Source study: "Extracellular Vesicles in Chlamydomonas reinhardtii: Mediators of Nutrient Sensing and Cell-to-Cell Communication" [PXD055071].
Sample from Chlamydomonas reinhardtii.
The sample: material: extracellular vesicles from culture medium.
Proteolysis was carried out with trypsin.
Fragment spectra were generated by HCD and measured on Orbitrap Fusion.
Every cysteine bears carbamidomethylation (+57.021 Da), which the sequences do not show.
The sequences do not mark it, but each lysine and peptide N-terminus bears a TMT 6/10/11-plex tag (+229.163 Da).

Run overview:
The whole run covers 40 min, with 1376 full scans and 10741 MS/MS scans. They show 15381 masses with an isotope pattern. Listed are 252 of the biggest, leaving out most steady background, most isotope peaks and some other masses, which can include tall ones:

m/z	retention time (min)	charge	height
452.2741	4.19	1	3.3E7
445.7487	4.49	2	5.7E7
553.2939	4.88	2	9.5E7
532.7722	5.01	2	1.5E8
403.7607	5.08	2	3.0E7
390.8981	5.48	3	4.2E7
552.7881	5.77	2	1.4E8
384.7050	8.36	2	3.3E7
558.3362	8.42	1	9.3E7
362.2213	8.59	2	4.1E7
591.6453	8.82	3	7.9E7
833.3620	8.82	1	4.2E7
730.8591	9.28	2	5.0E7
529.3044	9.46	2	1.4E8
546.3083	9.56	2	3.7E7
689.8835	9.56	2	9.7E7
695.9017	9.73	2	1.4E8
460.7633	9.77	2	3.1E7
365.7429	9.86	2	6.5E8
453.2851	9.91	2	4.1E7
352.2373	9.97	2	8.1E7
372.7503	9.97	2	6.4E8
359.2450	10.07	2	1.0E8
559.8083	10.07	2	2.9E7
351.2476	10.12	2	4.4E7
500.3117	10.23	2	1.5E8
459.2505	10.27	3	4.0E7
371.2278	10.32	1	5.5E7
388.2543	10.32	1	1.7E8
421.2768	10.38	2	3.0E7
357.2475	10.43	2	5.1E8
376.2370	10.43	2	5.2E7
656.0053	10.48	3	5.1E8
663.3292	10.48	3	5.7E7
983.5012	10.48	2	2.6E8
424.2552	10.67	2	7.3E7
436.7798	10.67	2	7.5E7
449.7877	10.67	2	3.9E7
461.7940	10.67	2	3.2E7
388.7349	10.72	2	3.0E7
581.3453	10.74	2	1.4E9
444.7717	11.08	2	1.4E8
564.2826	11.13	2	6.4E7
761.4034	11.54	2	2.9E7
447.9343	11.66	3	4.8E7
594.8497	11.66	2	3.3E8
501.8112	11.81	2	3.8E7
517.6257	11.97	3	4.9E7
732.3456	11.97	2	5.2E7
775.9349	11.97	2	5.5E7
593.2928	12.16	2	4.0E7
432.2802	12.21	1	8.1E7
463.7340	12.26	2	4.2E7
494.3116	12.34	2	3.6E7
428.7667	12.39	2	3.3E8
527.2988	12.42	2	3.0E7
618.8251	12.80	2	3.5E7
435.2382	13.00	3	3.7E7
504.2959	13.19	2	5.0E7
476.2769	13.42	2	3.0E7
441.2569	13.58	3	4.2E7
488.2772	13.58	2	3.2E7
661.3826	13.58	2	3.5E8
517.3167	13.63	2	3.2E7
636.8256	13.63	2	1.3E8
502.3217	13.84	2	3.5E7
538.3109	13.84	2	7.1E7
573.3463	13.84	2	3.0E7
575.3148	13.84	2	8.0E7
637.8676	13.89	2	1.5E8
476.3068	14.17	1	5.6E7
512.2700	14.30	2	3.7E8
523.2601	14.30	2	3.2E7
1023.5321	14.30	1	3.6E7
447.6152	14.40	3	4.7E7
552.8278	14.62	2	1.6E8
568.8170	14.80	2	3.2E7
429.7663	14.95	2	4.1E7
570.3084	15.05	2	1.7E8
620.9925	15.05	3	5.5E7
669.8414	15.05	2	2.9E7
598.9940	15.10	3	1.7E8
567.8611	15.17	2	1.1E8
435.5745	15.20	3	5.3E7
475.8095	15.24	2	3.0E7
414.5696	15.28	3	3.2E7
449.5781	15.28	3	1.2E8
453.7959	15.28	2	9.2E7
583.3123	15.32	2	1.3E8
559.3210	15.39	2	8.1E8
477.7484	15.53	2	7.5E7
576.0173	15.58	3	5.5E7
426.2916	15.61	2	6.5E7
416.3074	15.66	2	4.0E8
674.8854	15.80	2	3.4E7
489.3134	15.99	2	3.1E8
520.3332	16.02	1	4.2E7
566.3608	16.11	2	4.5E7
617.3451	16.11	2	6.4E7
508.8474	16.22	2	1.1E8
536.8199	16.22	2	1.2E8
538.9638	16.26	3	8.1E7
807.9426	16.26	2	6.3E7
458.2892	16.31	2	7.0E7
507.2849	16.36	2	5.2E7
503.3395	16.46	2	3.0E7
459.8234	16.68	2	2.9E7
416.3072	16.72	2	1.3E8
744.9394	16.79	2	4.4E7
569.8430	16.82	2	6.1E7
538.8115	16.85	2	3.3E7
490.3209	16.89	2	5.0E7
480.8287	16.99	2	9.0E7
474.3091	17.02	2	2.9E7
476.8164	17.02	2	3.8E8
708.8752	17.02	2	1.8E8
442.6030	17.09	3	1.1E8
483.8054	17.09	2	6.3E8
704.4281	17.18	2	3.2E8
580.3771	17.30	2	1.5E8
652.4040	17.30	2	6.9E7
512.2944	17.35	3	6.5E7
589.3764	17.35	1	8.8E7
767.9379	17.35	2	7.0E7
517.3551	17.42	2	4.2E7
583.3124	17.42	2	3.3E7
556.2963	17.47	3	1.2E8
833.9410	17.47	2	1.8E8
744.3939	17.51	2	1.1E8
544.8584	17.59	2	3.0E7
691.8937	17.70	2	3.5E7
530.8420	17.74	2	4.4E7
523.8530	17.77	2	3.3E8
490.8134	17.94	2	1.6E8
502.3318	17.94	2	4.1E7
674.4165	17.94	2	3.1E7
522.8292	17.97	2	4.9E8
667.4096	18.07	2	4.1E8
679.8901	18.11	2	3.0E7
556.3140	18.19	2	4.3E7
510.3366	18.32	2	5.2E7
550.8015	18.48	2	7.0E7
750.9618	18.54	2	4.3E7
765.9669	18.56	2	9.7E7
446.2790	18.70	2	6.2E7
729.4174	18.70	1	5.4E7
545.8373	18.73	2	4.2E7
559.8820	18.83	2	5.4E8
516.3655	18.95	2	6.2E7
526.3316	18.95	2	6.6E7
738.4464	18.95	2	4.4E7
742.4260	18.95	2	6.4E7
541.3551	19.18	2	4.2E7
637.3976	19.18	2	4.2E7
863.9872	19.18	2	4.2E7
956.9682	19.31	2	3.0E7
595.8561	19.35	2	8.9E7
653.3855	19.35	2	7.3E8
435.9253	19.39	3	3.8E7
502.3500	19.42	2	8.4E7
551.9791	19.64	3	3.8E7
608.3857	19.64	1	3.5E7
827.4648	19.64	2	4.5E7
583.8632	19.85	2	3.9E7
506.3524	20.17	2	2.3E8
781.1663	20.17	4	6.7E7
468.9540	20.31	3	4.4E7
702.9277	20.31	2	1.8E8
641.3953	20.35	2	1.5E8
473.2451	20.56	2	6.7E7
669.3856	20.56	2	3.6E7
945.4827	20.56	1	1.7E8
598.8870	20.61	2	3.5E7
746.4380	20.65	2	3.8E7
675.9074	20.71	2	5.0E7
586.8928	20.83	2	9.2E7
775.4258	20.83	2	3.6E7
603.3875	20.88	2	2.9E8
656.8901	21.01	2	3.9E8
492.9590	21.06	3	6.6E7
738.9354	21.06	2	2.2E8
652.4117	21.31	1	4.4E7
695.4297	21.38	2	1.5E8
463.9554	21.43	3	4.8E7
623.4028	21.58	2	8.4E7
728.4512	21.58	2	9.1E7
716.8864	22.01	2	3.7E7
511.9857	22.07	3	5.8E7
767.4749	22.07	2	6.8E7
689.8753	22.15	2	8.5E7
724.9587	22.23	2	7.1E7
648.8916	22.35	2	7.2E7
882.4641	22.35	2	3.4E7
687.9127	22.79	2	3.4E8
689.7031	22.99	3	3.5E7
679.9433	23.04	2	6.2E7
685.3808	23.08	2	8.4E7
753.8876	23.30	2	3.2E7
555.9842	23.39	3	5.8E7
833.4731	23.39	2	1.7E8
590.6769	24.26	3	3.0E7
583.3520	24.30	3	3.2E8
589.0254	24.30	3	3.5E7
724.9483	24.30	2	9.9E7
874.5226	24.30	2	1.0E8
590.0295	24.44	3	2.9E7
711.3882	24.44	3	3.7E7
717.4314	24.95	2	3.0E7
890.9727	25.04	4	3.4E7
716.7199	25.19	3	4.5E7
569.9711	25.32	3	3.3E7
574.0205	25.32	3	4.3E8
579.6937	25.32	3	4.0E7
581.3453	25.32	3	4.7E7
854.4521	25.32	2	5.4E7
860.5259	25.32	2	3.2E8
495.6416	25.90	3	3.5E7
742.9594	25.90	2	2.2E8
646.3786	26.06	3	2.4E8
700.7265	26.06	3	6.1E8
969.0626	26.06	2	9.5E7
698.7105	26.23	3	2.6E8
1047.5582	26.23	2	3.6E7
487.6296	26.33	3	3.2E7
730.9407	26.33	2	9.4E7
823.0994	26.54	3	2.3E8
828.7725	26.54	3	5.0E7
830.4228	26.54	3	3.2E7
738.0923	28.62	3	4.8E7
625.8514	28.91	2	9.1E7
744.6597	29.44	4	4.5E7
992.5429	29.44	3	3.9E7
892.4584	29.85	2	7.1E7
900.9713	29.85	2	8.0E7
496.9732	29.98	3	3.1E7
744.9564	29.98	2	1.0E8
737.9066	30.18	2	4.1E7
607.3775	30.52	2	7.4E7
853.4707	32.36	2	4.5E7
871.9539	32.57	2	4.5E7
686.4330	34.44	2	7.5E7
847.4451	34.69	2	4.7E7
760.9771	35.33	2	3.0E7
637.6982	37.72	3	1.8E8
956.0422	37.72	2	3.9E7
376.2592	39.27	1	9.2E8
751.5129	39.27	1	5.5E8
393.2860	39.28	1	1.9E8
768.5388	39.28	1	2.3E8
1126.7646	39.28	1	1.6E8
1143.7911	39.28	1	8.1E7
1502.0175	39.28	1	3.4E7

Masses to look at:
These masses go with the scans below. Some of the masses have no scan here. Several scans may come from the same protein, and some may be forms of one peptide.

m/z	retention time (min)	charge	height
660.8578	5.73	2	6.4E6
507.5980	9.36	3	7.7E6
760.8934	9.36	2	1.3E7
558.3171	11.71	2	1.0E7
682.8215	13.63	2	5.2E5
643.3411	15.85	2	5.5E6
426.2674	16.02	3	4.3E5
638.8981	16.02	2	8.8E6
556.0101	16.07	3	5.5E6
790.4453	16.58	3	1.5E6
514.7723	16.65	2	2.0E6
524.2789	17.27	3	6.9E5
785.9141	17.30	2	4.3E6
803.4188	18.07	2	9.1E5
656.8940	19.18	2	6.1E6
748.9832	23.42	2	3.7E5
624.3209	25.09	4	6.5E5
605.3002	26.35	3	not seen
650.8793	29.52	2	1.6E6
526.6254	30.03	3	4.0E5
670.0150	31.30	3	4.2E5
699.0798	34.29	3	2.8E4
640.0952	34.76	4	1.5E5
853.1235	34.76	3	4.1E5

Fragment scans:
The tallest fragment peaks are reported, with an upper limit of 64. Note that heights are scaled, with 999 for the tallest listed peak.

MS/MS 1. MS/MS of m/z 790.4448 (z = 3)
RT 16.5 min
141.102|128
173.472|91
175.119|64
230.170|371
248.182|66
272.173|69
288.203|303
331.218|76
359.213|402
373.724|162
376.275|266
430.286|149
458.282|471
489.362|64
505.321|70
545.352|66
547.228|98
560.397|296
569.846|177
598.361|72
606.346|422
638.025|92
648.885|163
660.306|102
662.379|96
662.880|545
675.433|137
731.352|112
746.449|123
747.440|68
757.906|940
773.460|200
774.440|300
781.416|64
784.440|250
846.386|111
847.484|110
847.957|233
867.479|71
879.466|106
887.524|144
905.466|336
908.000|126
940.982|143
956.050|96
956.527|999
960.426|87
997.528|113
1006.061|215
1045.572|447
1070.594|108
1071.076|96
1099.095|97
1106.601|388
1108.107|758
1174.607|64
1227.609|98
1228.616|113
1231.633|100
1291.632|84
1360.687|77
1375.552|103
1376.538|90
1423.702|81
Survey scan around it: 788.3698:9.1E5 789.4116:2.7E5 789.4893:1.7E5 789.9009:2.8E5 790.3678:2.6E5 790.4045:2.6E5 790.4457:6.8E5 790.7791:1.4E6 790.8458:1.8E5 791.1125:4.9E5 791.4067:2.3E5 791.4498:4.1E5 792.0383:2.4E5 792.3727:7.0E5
Assignments: 376.275 -> y1+ +K; 489.362 -> y2+ +I; 560.397 -> y3+ +A; 675.433 -> y4+ +D; 847.484 -> y6+ +GD; 1045.572 -> y8+ +PT; 1174.607 -> y9+ +E; 1231.633 -> y10+ +G; 1360.687 -> y11+ +E; 908.000 -> y13++ +PK; 956.527 -> y14++ +P; 1006.061 -> y15++ +V; 359.213 -> b1+ +E; 458.282 -> b2+ +V; 505.321 -> b5++ +PPK; 569.846 -> b6++ +E; 598.361 -> b7++ +G; 662.880 -> b8++ +E; 847.957 -> b12++; 905.466 -> b13++ +D; 940.982 -> b14++ +A; 997.528 -> b15++ +I; 331.218 -> a1+; 430.286 -> a2+; 784.440 -> p-H2O+++; 867.479 -> int PPKEGE; 230.170 -> intact tag
Proposed sequence: EVPPKEGEPTGDDAIK
Chance of being right: 0.99

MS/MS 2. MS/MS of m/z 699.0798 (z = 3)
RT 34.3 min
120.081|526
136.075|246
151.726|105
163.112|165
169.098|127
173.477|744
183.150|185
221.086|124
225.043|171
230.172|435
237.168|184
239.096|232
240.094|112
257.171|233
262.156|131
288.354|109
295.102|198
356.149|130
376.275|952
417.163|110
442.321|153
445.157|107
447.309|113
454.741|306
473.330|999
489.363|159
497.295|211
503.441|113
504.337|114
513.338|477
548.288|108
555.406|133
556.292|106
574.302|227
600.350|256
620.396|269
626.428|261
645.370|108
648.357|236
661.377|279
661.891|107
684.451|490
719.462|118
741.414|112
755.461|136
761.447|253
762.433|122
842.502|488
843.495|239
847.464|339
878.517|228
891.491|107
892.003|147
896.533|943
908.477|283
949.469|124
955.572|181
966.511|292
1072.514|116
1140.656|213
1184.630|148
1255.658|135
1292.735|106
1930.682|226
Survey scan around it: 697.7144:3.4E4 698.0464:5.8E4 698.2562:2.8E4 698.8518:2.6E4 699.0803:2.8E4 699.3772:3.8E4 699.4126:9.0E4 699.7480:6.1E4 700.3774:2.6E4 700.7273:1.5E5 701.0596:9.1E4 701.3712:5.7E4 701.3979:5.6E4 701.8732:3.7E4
Assignments: 376.275 -> y1+ +K; 513.338 -> y2+ +H; 257.171 -> y2++; 626.428 -> y3+ +L; 755.461 -> y4+ +E; 842.502 -> y5+ +S; 955.572 -> y6+ +L; 600.350 -> y8++ +PF; 442.321 -> b2+ +VL; 555.406 -> b3+ +L; 684.451 -> b4+ +E; 896.533 -> b6+ +PD; 1140.656 -> b8+ +PF; 878.517 -> b6-H2O+; 120.081 -> imm. F; 230.172 -> intact tag
Proposed sequence: VLLEPDPFLSELHK
Chance of being right: 0.99

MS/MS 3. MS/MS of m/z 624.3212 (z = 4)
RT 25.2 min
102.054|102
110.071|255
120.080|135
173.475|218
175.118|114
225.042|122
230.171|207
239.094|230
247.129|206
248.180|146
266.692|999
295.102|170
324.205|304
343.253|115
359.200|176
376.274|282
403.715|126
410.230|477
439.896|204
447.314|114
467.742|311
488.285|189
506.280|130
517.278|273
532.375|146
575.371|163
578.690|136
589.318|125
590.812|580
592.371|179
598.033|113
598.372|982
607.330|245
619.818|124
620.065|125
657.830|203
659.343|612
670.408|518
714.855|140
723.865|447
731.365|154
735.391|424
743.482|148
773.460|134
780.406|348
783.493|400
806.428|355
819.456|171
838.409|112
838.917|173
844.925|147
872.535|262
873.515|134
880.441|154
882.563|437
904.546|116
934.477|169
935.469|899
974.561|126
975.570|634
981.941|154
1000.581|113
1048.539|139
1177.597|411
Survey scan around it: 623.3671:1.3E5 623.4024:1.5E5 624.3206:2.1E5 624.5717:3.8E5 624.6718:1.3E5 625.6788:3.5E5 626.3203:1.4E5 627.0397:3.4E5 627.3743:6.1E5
Assignments: 175.118 -> y1+ +R; 532.375 -> y2+ +K; 266.692 -> y2++; 324.205 -> y3++ +D; 819.456 -> y5+ +GD; 410.230 -> y5++; 934.477 -> y6+ +N(+0.98); 467.742 -> y6++; 517.278 -> y7++ +V; 590.812 -> y8++ +F; 659.343 -> y9++ +H; 439.896 -> y9+++; 723.865 -> y10++ +E; 780.406 -> y11++ +I; 844.925 -> y12++ +E; 880.441 -> y13++ +A; 506.280 -> b2+ +EF; 607.330 -> b3+ +T; 735.391 -> b4+ +Q; 806.428 -> b5+ +A; 935.469 -> b6+ +E; 1048.539 -> b7+ +I; 1177.597 -> b8+ +E; 657.830 -> b9++ +H; 731.365 -> b10++ +F; 838.409 -> b12++ +VN(+0.98); 981.941 -> b15++ +GDD; 714.855 -> y10-H2O++; 589.318 -> b3-H2O+; 619.818 -> p-H2O++++; 620.065 -> p-NH3++++; 102.054 -> imm. E; 110.071 -> imm. H; 120.080 -> imm. F; 230.171 -> intact tag; 838.917 -> b12++ iso1
Proposed sequence: EFTQAEIEHFVN(+0.98)GDDKR
Chance of being right: 0.99

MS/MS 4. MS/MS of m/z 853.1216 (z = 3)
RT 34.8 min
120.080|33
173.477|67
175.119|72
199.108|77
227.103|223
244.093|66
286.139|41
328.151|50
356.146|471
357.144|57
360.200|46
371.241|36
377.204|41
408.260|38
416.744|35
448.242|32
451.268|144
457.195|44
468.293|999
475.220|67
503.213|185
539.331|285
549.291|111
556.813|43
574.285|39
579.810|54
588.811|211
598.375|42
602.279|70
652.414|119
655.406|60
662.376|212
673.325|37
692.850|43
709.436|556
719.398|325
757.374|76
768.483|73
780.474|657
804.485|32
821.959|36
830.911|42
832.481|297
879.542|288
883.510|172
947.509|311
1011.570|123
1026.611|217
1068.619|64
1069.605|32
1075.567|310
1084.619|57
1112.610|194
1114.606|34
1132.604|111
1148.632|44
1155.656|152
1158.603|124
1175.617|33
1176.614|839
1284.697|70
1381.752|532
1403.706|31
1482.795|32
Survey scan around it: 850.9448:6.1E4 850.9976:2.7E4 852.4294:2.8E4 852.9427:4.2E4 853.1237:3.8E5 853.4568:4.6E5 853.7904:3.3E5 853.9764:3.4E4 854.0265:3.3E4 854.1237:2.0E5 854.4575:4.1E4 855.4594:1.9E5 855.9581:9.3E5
Assignments: 175.119 -> y1+ +R; 371.241 -> y3+ +PV; 468.293 -> y4+ +P; 539.331 -> y5+ +A; 652.414 -> y6+ +L; 709.436 -> y7+ +G; 780.474 -> y8+ +A; 879.542 -> y9+ +V; 1026.611 -> y10+ +F; 1155.656 -> y11+ +E; 1284.697 -> y12+ +E; 1381.752 -> y13+ +P; 1482.795 -> y14+ +T; 377.204 -> b1+ +M(+15.99); 448.242 -> b2+ +A; 549.291 -> b3+ +T; 662.376 -> b4+ +L; 719.398 -> b5+ +G; 832.481 -> b6+ +L; 947.509 -> b7+ +D; 1075.567 -> b8+ +Q; 1176.614 -> b9+ +T; 451.268 -> y4-NH3+; 598.375 -> b4-CH4SO+; 768.483 -> b6-CH4SO+; 883.510 -> b7-CH4SO+; 1011.570 -> b8-CH4SO+; 1112.610 -> b9-CH4SO+; 1158.603 -> b9-H2O+; 804.485 -> a6+; 199.108 -> int TP; 227.103 -> int PE; 244.093 -> int DQ; 286.139 -> int GLD; 328.151 -> int TPE; 356.146 -> int PEE; 457.195 -> int TPEE; 503.213 -> int PEEF; 602.279 -> int PEEFV; 120.080 -> imm. F
Proposed sequence: M(+15.99)ATLGLDQTPEEFVAGLAPPVR
Chance of being right: 0.99

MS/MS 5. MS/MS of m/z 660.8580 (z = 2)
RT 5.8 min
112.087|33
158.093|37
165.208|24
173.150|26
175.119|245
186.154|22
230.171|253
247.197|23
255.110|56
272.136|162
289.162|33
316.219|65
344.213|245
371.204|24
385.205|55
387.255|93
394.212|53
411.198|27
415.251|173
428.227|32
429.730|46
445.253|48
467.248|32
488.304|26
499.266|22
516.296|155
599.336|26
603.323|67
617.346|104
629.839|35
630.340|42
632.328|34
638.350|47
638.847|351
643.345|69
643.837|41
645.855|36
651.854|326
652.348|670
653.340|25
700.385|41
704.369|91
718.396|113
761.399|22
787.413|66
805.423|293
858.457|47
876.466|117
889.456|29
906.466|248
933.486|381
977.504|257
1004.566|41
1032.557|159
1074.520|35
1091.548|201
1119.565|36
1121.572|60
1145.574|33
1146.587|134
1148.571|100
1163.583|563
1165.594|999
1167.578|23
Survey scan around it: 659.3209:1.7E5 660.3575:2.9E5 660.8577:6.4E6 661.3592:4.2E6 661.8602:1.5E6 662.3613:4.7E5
Assignments: 175.119 -> y1+ +R; 289.162 -> y2+ +N; 445.253 -> y4+ +GV; 603.323 -> y6+ +SA; 704.369 -> y7+ +T; 906.466 -> y9+ +TT; 977.504 -> y10+ +A; 344.213 -> b1+ +N; 415.251 -> b2+ +A; 516.296 -> b3+ +T; 617.346 -> b4+ +T; 718.396 -> b5+ +T; 805.423 -> b6+ +S; 876.466 -> b7+ +A; 933.486 -> b8+ +G; 1032.557 -> b9+ +V; 1146.587 -> b10+ +N; 158.093 -> y1-NH3+; 272.136 -> y2-NH3+; 371.204 -> y3-NH3+; 428.227 -> y4-NH3+; 599.336 -> b4-H2O+; 700.385 -> b5-H2O+; 787.413 -> b6-H2O+; 858.457 -> b7-H2O+; 316.219 -> a1+; 387.255 -> a2+; 488.304 -> a3+; 1004.566 -> a9+; 651.854 -> p-H2O++; 652.348 -> p-NH3++; 112.087 -> imm. R-NH3; 230.171 -> intact tag
Proposed sequence: NATTTSAGVNR
Chance of being right: 0.99

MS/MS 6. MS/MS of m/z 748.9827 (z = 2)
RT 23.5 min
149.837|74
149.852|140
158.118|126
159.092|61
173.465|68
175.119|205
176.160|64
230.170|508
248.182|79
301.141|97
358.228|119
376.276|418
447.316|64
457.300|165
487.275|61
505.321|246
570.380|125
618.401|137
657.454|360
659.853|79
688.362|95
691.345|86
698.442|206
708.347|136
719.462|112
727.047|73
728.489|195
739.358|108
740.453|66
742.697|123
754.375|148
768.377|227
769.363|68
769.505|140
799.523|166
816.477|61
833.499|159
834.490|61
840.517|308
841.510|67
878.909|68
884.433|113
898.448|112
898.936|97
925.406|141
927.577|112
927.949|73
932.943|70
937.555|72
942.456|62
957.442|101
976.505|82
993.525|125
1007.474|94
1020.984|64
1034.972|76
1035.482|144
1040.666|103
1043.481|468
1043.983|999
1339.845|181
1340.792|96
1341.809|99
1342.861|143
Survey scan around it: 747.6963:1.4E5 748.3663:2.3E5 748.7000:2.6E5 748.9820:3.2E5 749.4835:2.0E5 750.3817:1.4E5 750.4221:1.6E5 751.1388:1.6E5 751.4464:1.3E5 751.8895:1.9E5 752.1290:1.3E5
Assignments: 376.276 -> y1+ +K; 447.316 -> y2+ +A; 657.454 -> y4+ +PL; 728.489 -> y5+ +A; 799.523 -> y6+ +A; 927.577 -> y7+ +Q; 1040.666 -> y8+ +L; 358.228 -> b2+ +GA; 457.300 -> b3+ +V; 570.380 -> b4+ +L; 698.442 -> b5+ +Q; 840.517 -> b7+ +AA; 937.555 -> b8+ +P; 230.170 -> intact tag
Proposed sequence: GAVLQAAPLAK
Chance of being right: 0.99

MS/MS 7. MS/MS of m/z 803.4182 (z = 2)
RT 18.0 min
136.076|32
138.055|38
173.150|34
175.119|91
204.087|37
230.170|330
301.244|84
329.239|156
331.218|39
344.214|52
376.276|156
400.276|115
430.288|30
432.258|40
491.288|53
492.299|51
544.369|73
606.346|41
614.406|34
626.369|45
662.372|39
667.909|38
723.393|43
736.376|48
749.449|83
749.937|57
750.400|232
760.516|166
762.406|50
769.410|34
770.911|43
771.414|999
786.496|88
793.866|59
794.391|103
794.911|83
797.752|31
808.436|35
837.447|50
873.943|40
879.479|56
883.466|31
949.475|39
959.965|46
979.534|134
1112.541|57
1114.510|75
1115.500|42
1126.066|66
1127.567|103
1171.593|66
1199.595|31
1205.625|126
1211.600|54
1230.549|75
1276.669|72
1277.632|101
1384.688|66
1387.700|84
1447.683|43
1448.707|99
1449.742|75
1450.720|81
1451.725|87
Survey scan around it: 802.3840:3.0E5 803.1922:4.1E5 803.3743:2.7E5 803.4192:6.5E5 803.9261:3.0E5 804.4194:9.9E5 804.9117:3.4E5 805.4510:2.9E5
Assignments: 376.276 -> y1+ +K; 723.393 -> y4+ +TMD; 837.447 -> y5+ +N; 329.239 -> b1+ +V; 492.299 -> b2+ +Y; 606.346 -> b3+ +N; 769.410 -> b4+ +Y; 883.466 -> b5+ +N; 1230.549 -> b8+ +TMD; 301.244 -> a1+; 794.911 -> p-NH3++; 136.076 -> imm. Y; 230.170 -> intact tag
Proposed sequence: VYNYNTMDK
Chance of being right: 0.98

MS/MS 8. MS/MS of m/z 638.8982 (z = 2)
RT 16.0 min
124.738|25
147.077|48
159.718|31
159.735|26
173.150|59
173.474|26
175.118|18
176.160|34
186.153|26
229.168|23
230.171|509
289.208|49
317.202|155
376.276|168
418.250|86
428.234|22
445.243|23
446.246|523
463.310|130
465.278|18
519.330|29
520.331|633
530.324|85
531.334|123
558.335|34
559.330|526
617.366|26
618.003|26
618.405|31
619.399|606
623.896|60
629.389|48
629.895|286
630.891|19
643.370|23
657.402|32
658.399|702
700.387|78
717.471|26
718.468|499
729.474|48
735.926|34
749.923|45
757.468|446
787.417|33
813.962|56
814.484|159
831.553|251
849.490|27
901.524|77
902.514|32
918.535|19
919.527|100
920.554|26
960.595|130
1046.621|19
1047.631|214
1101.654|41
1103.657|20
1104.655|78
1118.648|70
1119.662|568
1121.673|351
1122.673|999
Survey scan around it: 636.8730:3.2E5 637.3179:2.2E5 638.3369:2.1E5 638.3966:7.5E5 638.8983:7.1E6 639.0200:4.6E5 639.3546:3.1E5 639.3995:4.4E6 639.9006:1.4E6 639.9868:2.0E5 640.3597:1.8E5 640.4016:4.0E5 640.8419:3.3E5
Assignments: 376.276 -> y1+ +K; 463.310 -> y2+ +S; 520.331 -> y3+ +G; 619.399 -> y4+ +V; 718.468 -> y5+ +V; 831.553 -> y6+ +I; 960.595 -> y7+ +E; 317.202 -> b1+ +S; 446.246 -> b2+ +E; 559.330 -> b3+ +I; 658.399 -> b4+ +V; 757.468 -> b5+ +V; 814.484 -> b6+ +G; 901.524 -> b7+ +S; 428.234 -> b2-H2O+; 289.208 -> a1+; 418.250 -> a2+; 531.334 -> a3+; 729.474 -> a5+; 629.895 -> p-H2O++; 230.171 -> intact tag
Proposed sequence: SEIVVGSK
Chance of being right: 0.99

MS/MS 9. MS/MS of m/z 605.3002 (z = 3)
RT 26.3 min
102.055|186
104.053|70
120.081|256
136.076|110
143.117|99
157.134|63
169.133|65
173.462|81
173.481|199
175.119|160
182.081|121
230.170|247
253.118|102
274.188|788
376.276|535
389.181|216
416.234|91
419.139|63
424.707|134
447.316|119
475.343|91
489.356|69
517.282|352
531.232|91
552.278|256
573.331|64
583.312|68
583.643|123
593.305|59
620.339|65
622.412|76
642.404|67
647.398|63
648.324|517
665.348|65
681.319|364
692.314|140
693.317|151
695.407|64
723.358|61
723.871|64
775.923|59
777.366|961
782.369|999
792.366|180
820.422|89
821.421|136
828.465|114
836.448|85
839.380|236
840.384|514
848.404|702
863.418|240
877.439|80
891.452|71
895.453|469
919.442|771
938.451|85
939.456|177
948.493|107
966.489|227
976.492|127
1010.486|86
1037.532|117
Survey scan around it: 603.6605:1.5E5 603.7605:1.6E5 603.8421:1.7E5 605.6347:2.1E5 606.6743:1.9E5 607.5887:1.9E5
Assignments: 175.119 -> y1+ +R; 274.188 -> y2+ +V; 552.278 -> y4+ +YD; 681.319 -> y5+ +E; 782.369 -> y6+ +T; 895.453 -> y7+ +L; 966.489 -> y8+ +A; 1037.532 -> y9+ +A; 416.234 -> b2+ +AD; 517.282 -> b3+ +T; 648.324 -> b4+ +M; 777.366 -> b5+ +E; 848.404 -> b6+ +A; 919.442 -> b7+ +A; 877.439 -> y7-H2O+; 102.055 -> imm. E; 104.053 -> imm. M; 136.076 -> imm. Y; 230.170 -> intact tag
Proposed sequence: ADTMEAALTEYDVR
Chance of being right: 0.99

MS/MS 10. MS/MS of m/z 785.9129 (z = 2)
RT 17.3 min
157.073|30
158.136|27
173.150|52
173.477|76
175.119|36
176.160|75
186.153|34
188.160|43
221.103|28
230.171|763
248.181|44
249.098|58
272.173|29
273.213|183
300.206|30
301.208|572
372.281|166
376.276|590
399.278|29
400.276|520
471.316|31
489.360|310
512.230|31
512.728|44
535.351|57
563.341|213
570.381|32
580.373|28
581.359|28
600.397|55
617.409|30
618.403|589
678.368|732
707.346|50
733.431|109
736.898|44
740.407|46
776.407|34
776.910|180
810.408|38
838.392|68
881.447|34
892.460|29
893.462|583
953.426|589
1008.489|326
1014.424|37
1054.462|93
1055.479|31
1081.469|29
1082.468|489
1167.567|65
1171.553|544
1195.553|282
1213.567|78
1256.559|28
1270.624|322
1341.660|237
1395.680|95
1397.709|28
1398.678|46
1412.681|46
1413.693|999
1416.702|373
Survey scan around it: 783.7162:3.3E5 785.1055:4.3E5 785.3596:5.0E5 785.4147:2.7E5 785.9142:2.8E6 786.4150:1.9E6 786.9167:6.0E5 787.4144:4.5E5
Assignments: 376.276 -> y1+ +K; 489.360 -> y2+ +I; 618.403 -> y3+ +E; 733.431 -> y4+ +D; 893.462 -> y5+ +C; 1008.489 -> y6+ +D; 1171.553 -> y7+ +Y; 1270.624 -> y8+ +V; 301.208 -> b1+ +A; 400.276 -> b2+ +V; 563.341 -> b3+ +Y; 678.368 -> b4+ +D; 838.392 -> b5+ +C; 953.426 -> b6+ +D; 1082.468 -> b7+ +E; 1195.553 -> b8+ +I; 600.397 -> y3-H2O+; 273.213 -> a1+; 372.281 -> a2+; 810.408 -> a5+; 776.910 -> p-H2O++; 230.171 -> intact tag
Proposed sequence: AVYDCDEIK
Chance of being right: 0.99

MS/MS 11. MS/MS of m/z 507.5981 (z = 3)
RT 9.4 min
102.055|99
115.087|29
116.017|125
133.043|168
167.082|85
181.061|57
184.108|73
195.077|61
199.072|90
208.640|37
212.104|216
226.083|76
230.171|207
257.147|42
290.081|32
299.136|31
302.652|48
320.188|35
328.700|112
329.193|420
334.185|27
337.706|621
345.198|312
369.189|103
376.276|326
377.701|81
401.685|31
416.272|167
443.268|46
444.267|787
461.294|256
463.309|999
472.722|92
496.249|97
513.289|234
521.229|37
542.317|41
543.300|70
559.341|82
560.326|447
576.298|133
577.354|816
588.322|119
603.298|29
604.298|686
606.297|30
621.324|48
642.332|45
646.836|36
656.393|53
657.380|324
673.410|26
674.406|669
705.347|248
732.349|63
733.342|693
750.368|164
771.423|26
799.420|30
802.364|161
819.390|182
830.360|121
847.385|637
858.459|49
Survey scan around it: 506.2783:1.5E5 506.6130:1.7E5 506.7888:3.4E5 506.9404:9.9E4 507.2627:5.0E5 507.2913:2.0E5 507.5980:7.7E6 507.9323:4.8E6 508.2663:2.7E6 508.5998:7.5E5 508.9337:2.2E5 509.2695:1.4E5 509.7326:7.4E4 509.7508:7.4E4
Assignments: 376.276 -> y1+ +K; 463.309 -> y2+ +S; 577.354 -> y3+ +N; 674.406 -> y4+ +P; 337.706 -> y4++; 345.198 -> b1+ +D; 444.267 -> b2+ +V; 604.298 -> b3+ +C; 733.342 -> b4+ +E; 847.385 -> b5+ +N; 559.341 -> y3-H2O+; 560.326 -> y3-NH3+; 656.393 -> y4-H2O+; 657.380 -> y4-NH3+; 328.700 -> y4-H2O++; 329.193 -> y4-NH3++; 771.423 -> y5-NH3+; 830.360 -> b5-NH3+; 416.272 -> a2+; 576.298 -> a3+; 705.347 -> a4+; 819.390 -> a5+; 184.108 -> int NP-CO; 212.104 -> int NP; 290.081 -> int CE; 299.136 -> int PNS; 102.055 -> imm. E; 133.043 -> imm. C(cam); 230.171 -> intact tag
Proposed sequence: DVCENPNSK
Chance of being right: 0.99

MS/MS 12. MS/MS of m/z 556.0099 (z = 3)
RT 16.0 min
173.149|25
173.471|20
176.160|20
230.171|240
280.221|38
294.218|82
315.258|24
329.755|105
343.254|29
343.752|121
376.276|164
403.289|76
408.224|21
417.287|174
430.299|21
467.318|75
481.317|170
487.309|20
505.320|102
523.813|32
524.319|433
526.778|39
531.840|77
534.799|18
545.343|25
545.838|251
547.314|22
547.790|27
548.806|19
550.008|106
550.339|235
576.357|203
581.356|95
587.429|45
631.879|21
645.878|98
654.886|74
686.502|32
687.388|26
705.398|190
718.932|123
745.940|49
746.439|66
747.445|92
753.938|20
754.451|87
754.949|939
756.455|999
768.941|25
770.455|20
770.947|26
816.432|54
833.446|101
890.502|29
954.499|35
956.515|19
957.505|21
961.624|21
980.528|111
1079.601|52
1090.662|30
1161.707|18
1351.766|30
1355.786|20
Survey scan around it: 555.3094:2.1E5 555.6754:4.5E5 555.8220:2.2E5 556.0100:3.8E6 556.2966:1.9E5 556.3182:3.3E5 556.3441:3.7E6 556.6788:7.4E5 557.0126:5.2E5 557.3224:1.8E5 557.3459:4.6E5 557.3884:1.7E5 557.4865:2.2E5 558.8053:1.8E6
Assignments: 376.276 -> y1+ +K; 505.320 -> y2+ +E; 576.357 -> y3+ +A; 705.398 -> y4+ +E; 980.528 -> y6+ +FQ; 1079.601 -> y7+ +V; 587.429 -> b1+ +K; 294.218 -> b1++; 686.502 -> b2+ +V; 343.752 -> b2++; 417.287 -> b3++ +F; 961.624 -> b4+ +Q; 481.317 -> b4++; 1090.662 -> b5+ +E; 545.838 -> b5++; 1161.707 -> b6+ +A; 581.356 -> b6++; 645.878 -> b7++ +E; 487.309 -> y2-H2O+; 687.388 -> y4-H2O+; 816.432 -> y5-NH3+; 408.224 -> y5-H2O++; 550.008 -> p-H2O+++; 550.339 -> p-NH3+++; 230.171 -> intact tag
Proposed sequence: KVFQEAEK
Chance of being right: 0.99

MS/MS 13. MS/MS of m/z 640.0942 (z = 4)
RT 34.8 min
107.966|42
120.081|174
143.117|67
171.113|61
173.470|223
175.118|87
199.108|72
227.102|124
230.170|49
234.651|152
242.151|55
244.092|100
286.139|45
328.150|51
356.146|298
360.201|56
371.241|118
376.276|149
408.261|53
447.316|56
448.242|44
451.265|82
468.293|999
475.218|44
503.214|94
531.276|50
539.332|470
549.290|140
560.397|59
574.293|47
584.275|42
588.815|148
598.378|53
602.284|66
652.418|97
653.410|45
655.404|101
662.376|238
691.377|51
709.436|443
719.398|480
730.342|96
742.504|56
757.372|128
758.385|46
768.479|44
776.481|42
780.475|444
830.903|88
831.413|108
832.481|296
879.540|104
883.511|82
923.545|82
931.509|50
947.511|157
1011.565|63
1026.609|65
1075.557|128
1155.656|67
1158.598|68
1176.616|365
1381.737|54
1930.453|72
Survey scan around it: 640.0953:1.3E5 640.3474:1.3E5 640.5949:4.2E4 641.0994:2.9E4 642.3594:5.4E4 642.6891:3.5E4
The same neutral mass as scan 4, in a different charge state and at about the same time. Recurring here: scan 4's y5+, y6+, y7+, y8+, y9+, y10+, y11+ and y13+.
Assignments: 175.118 -> y1+ +R; 371.241 -> y3+ +PV; 468.293 -> y4+ +P; 234.651 -> y4++; 539.332 -> y5+ +A; 652.418 -> y6+ +L; 709.436 -> y7+ +G; 780.475 -> y8+ +A; 879.540 -> y9+ +V; 1026.609 -> y10+ +F; 1155.656 -> y11+ +E; 1381.737 -> y13+ +PE; 691.377 -> y13++; 448.242 -> b2+ +M(+15.99)A; 549.290 -> b3+ +T; 662.376 -> b4+ +L; 719.398 -> b5+ +G; 832.481 -> b6+ +L; 947.511 -> b7+ +D; 1075.557 -> b8+ +Q; 1176.616 -> b9+ +T; 451.265 -> y4-NH3+; 531.276 -> b3-H2O+; 598.378 -> b4-CH4SO+; 768.479 -> b6-CH4SO+; 883.511 -> b7-CH4SO+; 1011.565 -> b8-CH4SO+; 1158.598 -> b9-H2O+; 143.117 -> int LG-CO; 171.113 -> int LG; 199.108 -> int TP; 227.102 -> int PE; 242.151 -> int AGL; 244.092 -> int DQ; 286.139 -> int GLD; 328.150 -> int TPE; 356.146 -> int PEE; 503.214 -> int PEEF; 602.284 -> int PEEFV; 120.081 -> imm. F; 230.170 -> intact tag
Proposed sequence: M(+15.99)ATLGLDQTPEEFVAGLAPPVR
Chance of being right: 0.99

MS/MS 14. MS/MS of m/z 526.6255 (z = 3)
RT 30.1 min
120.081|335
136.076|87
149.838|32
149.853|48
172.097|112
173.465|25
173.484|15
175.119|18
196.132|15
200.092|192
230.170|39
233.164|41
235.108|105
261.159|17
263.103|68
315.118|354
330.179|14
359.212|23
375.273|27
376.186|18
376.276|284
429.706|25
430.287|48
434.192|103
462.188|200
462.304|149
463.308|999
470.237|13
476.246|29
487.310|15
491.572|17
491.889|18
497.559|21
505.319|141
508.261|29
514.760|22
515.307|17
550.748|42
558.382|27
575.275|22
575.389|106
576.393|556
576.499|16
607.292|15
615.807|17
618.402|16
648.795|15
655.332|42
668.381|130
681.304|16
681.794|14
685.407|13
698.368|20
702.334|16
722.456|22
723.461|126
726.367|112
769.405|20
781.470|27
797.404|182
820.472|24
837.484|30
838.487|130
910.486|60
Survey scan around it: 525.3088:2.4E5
Assignments: 376.276 -> y1+ +K; 505.319 -> y2+ +E; 668.381 -> y3+ +Y; 781.470 -> y4+ +L; 508.261 -> b2+ +YD; 655.332 -> b3+ +F; 726.367 -> b4+ +A; 797.404 -> b5+ +A; 910.486 -> b6+ +L; 487.310 -> y2-H2O+; 698.368 -> a4+; 769.405 -> a5+; 120.081 -> imm. F; 136.076 -> imm. Y; 230.170 -> intact tag
Proposed sequence: YDFAALYEK
Chance of being right: 0.99

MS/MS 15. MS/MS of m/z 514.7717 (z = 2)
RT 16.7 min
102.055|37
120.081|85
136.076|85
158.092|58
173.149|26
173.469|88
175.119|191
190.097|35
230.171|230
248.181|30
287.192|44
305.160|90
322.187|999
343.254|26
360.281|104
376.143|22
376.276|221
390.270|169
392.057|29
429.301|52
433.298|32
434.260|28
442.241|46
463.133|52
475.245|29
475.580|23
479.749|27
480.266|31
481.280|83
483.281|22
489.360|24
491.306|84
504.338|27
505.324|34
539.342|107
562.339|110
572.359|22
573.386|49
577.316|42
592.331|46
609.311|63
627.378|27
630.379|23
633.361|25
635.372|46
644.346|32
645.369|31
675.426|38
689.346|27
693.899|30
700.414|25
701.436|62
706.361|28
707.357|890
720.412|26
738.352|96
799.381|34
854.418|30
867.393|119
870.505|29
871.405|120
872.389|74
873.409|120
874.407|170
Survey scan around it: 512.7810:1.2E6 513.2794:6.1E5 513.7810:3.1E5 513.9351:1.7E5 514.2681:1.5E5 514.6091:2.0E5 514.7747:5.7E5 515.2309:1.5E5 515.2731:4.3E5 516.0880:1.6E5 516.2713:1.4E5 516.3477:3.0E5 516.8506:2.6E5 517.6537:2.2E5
Assignments: 175.119 -> y1+ +R; 322.187 -> y2+ +F; 287.192 -> b1+ +G; 434.260 -> b2+ +F; 592.331 -> b4+ +GT; 707.357 -> b5+ +D; 854.418 -> b6+ +F; 158.092 -> y1-NH3+; 305.160 -> y2-NH3+; 689.346 -> b5-H2O+; 120.081 -> imm. F; 230.171 -> intact tag
Proposed sequence: GFGTDFR
Chance of being right: 0.90

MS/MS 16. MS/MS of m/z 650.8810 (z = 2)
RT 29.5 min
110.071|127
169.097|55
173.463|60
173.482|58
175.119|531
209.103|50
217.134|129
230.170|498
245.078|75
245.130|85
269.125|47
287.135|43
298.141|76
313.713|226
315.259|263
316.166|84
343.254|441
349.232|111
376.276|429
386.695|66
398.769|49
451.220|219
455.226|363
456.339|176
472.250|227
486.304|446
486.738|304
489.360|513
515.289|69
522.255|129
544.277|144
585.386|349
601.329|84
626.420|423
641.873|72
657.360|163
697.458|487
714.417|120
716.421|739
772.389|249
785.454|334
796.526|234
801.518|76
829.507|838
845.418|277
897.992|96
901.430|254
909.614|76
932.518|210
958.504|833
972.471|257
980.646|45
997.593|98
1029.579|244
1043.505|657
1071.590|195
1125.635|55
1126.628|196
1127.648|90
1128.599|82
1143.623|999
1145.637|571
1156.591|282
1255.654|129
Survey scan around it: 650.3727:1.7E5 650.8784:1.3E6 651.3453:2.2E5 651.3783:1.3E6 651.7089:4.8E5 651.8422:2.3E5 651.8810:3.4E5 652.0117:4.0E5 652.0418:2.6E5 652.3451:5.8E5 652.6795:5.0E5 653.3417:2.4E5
Assignments: 175.119 -> y1+ +R; 472.250 -> y4+ +PAE; 845.418 -> y7+ +EMI; 958.504 -> y8+ +L; 343.254 -> b1+ +I; 456.339 -> b2+ +L; 585.386 -> b3+ +E; 716.421 -> b4+ +M; 829.507 -> b5+ +I; 997.593 -> b7+ +PA; 1126.628 -> b8+ +E; 287.135 -> y2-NH3+; 455.226 -> y4-NH3+; 315.259 -> a1+; 641.873 -> p-H2O++; 298.141 -> int PAE; 230.170 -> intact tag
Proposed sequence: ILEMIPAER
Chance of being right: 0.99

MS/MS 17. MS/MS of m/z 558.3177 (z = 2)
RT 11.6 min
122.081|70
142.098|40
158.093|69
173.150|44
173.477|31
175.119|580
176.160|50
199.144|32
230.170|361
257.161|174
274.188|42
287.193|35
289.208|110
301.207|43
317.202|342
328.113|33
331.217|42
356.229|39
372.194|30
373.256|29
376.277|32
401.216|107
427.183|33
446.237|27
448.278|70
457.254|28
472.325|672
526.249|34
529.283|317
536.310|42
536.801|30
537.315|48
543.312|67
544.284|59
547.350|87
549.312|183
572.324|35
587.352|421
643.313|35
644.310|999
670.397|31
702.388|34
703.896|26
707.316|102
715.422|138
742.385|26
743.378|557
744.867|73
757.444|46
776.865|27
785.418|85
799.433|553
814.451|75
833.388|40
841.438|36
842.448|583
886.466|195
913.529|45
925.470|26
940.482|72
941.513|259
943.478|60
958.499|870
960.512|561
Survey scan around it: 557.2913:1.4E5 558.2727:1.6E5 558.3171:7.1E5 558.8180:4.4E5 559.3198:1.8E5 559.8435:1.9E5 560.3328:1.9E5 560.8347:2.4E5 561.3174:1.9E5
Assignments: 175.119 -> y1+ +R; 274.188 -> y2+ +V; 373.256 -> y3+ +V; 472.325 -> y4+ +V; 587.352 -> y5+ +D; 799.433 -> y7+ +PD; 317.202 -> b1+ +S; 529.283 -> b3+ +PD; 644.310 -> b4+ +D; 743.378 -> b5+ +V; 842.448 -> b6+ +V; 941.513 -> b7+ +V; 158.093 -> y1-NH3+; 257.161 -> y2-NH3+; 356.229 -> y3-NH3+; 289.208 -> a1+; 814.451 -> a6+; 549.312 -> p-H2O++; 199.144 -> int VV; 328.113 -> int PDD; 427.183 -> int PDDV; 526.249 -> int PDDVV; 230.170 -> intact tag
Proposed sequence: SPDDVVVR
Chance of being right: 0.99

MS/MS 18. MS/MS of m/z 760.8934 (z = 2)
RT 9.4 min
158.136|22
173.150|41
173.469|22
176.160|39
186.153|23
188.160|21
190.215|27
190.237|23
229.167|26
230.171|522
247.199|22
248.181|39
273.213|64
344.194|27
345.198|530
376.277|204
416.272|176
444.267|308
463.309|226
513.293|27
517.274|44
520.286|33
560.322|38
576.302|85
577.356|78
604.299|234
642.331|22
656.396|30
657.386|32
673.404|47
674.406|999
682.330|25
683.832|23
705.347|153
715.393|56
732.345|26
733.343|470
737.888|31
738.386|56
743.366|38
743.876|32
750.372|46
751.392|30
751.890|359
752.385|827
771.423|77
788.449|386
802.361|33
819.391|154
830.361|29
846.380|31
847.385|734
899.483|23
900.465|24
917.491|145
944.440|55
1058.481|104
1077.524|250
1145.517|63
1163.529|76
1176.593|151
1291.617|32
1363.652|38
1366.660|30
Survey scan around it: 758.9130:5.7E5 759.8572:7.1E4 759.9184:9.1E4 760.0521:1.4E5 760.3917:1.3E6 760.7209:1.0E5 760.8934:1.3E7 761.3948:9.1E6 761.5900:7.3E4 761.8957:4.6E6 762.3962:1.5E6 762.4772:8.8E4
Same neutral mass as scan 11, at another charge and at about the same time. The peaks in common include scan 11's b2+, b3+, b4+, b5+, y1+, y2+, y3+ and y4+.
Assignments: 376.277 -> y1+ +K; 463.309 -> y2+ +S; 577.356 -> y3+ +N; 674.406 -> y4+ +P; 788.449 -> y5+ +N; 917.491 -> y6+ +E; 1077.524 -> y7+ +C; 1176.593 -> y8+ +V; 345.198 -> b1+ +D; 444.267 -> b2+ +V; 604.299 -> b3+ +C; 733.343 -> b4+ +E; 847.385 -> b5+ +N; 944.440 -> b6+ +P; 1058.481 -> b7+ +N; 1145.517 -> b8+ +S; 560.322 -> y3-NH3+; 656.396 -> y4-H2O+; 657.386 -> y4-NH3+; 771.423 -> y5-NH3+; 899.483 -> y6-H2O+; 900.465 -> y6-NH3+; 830.361 -> b5-NH3+; 416.272 -> a2+; 576.302 -> a3+; 705.347 -> a4+; 819.391 -> a5+; 751.890 -> p-H2O++; 752.385 -> p-NH3++; 230.171 -> intact tag
Proposed sequence: DVCENPNSK
Chance of being right: 0.99

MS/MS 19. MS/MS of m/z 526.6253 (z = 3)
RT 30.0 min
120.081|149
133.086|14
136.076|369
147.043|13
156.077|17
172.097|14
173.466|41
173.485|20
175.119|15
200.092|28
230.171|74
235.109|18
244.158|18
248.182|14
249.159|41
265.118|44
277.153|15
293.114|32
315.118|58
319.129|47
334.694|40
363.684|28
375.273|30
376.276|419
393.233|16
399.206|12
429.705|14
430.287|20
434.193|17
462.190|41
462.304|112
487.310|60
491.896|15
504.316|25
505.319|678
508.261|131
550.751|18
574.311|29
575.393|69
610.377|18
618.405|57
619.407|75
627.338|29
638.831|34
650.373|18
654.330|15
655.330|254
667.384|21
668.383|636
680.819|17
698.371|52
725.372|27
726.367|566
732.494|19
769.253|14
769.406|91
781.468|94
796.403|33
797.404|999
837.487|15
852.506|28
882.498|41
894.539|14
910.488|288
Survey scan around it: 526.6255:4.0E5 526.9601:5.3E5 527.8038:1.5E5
Same precursor as scan 14 and at about the same time. Recurring here: that scan's b3+, b4+, b5+, b6+, y1+, y2+, y3+ and y4+.
Assignments: 376.276 -> y1+ +K; 505.319 -> y2+ +E; 668.383 -> y3+ +Y; 334.694 -> y3++; 781.468 -> y4+ +L; 852.506 -> y5+ +A; 393.233 -> b1+ +Y; 508.261 -> b2+ +D; 655.330 -> b3+ +F; 726.367 -> b4+ +A; 797.404 -> b5+ +A; 910.488 -> b6+ +L; 487.310 -> y2-H2O+; 244.158 -> y2-H2O++; 650.373 -> y3-H2O+; 627.338 -> a3+; 698.371 -> a4+; 769.406 -> a5+; 882.498 -> a6+; 249.159 -> int LY-CO; 265.118 -> int YE-CO; 277.153 -> int LY; 293.114 -> int YE; 120.081 -> imm. F; 136.076 -> imm. Y; 230.171 -> intact tag
Proposed sequence: YDFAALYEK
Chance of being right: 0.99

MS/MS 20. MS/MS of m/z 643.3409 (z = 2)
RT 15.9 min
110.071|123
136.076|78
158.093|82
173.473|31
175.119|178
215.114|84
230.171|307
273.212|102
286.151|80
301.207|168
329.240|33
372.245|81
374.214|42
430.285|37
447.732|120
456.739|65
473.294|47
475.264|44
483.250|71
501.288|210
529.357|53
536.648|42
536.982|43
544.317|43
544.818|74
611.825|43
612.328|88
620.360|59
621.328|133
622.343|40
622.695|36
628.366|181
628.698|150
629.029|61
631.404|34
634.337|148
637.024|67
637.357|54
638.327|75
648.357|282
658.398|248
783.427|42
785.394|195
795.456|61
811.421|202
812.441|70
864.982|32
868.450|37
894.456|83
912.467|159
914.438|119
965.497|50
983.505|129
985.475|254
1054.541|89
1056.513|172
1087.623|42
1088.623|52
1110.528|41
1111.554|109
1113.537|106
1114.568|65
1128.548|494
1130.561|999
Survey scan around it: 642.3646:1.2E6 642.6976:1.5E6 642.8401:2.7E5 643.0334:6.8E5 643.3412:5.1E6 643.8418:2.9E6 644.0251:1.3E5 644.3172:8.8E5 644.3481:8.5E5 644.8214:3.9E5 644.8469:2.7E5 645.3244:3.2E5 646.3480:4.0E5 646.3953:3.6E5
Assignments: 175.119 -> y1+ +R; 374.214 -> y4+ +AAG; 475.264 -> y5+ +T; 638.327 -> y6+ +Y; 785.394 -> y7+ +F; 914.438 -> y8+ +E; 985.475 -> y9+ +A; 301.207 -> b1+ +A; 372.245 -> b2+ +A; 501.288 -> b3+ +E; 648.357 -> b4+ +F; 811.421 -> b5+ +Y; 912.467 -> b6+ +T; 983.505 -> b7+ +A; 1054.541 -> b8+ +A; 1111.554 -> b9+ +G; 158.093 -> y1-NH3+; 215.114 -> y2-NH3+; 286.151 -> y3-NH3+; 894.456 -> b6-H2O+; 965.497 -> b7-H2O+; 273.212 -> a1+; 473.294 -> a3+; 620.360 -> a4+; 783.427 -> a5+; 634.337 -> p-H2O++; 136.076 -> imm. Y; 230.171 -> intact tag
Proposed sequence: AAEFYTAAGR
Chance of being right: 0.99

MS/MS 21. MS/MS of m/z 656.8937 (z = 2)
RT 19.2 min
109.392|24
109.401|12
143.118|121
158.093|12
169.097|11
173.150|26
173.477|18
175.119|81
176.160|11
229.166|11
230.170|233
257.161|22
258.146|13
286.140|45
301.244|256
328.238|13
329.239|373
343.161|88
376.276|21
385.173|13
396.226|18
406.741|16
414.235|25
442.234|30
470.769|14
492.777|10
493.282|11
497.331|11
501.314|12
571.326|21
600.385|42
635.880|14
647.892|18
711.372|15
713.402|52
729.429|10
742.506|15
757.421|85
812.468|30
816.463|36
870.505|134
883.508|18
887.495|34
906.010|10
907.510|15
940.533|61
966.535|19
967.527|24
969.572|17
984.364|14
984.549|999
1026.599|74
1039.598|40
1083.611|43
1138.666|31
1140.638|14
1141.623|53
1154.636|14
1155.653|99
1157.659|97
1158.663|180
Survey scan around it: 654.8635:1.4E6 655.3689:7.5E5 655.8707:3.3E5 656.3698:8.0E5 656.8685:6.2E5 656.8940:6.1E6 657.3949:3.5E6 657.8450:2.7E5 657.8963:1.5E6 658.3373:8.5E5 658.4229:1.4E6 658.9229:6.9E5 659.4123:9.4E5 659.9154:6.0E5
Assignments: 175.119 -> y1+ +R; 501.314 -> y5+; 600.385 -> y6+ +V; 729.429 -> y7+ +E; 816.463 -> y8+ +S; 887.495 -> y9+ +A; 984.549 -> y10+ +P; 492.777 -> y10++; 329.239 -> b1+ +V; 497.331 -> b3+ +PA; 713.402 -> b5+ +SE; 812.468 -> b6+ +V; 883.508 -> b7+ +A; 940.533 -> b8+ +G; 1039.598 -> b9+ +V; 1138.666 -> b10+ +V; 158.093 -> y1-NH3+; 257.161 -> y2-NH3+; 966.535 -> y10-H2O+; 967.527 -> y10-NH3+; 301.244 -> a1+; 647.892 -> p-H2O++; 169.097 -> int PA; 385.173 -> int PASE; 230.170 -> intact tag; 493.282 -> y10++ iso1
Proposed sequence: VPASEVAGVVR
Chance of being right: 0.99

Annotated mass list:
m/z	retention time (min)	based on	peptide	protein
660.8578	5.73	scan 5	NATTTSAGVNR	Uncharacterized protein (A0A2K3D9Y6)
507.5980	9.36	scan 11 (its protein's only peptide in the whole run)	DVCENPNSK	Pherophorin domain-containing protein (A8J788) (rests on one peptide)
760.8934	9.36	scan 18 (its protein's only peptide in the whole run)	DVCENPNSK	Pherophorin domain-containing protein (A8J788) (rests on one peptide)
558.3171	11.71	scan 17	SPDDVVVR	Uncharacterized protein (A8HT91)
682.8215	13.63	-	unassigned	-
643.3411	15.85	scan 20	AAEFYTAAGR	Uncharacterized protein (A0A2K3D9Y6)
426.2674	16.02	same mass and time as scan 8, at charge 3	SEIVVGSK	Uncharacterized protein (A8J513)
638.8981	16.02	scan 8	SEIVVGSK	Uncharacterized protein (A8J513)
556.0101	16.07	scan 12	KVFQEAEK	Uncharacterized protein (A8HW56)
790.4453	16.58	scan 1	EVPPKEGEPTGDDAIK	Uncharacterized protein (A8J513)
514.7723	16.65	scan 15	GFGTDFR	Uncharacterized protein (A8HW56)
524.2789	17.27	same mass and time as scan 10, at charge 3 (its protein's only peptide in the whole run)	AVYDCDEIK	Uncharacterized protein (A0A2K3E6U0) (rests on one peptide)
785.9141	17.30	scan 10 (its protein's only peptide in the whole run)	AVYDCDEIK	Uncharacterized protein (A0A2K3E6U0) (rests on one peptide)
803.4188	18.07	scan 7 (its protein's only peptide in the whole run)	VYNYNTMDK	Coatomer subunit beta' (A8JGS8) (rests on one peptide)
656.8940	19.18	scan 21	VPASEVAGVVR	Glycine--tRNA ligase (A0A2K3DRT1)
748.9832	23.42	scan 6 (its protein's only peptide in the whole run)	GAVLQAAPLAK	ADP-ribosylhydrolase ARH3 (A0A2K3DNZ9) (rests on one peptide)
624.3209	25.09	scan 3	EFTQAEIEHFVN(+0.98)GDDKR	Glycine--tRNA ligase (A0A2K3DRT1)
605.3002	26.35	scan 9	ADTMEAALTEYDVR	Glycine--tRNA ligase (A0A2K3DRT1)
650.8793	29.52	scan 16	ILEMIPAER	Uncharacterized protein (A8HT91)
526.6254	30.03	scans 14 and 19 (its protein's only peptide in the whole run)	YDFAALYEK	UDP-glucose 6-dehydrogenase (A8J914) (rests on one peptide)
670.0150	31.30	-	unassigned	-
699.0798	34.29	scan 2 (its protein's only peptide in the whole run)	VLLEPDPFLSELHK	Signal recognition particle 14 kDa protein (A8HQJ8) (rests on one peptide)
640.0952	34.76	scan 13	M(+15.99)ATLGLDQTPEEFVAGLAPPVR	Uncharacterized protein (A8J513)
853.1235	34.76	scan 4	M(+15.99)ATLGLDQTPEEFVAGLAPPVR	Uncharacterized protein (A8J513)

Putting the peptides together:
- Scans 1, 4, 8 and 13: 3 peptides of Uncharacterized protein (CHLRE_09g416350v5, A8J513). These scans cover residues 14-35 and 78-101 of its 334 residues.
- Scans 3, 9 and 21: 3 peptides of Glycine--tRNA ligase (CHLRE_05g233800v5, A0A2K3DRT1). These scans cover residues 209-222, 303-319 and 656-666 of its 692 residues.
- Scans 5 and 20: 2 peptides of Uncharacterized protein (CHLRE_10g432450v5, A0A2K3D9Y6). These scans cover residues 953-962 and 1206-1216 of its 1577 residues.
- Scans 12 and 15: 2 peptides of Uncharacterized protein (CHLRE_06g269950v5, A8HW56). These scans cover residues 295-302 and 774-780 of its 817 residues.
- Scans 16 and 17: 2 peptides of Uncharacterized protein (CHLRE_13g576400v5, A8HT91). These scans cover residues 306-314 and 317-324 of its 410 residues.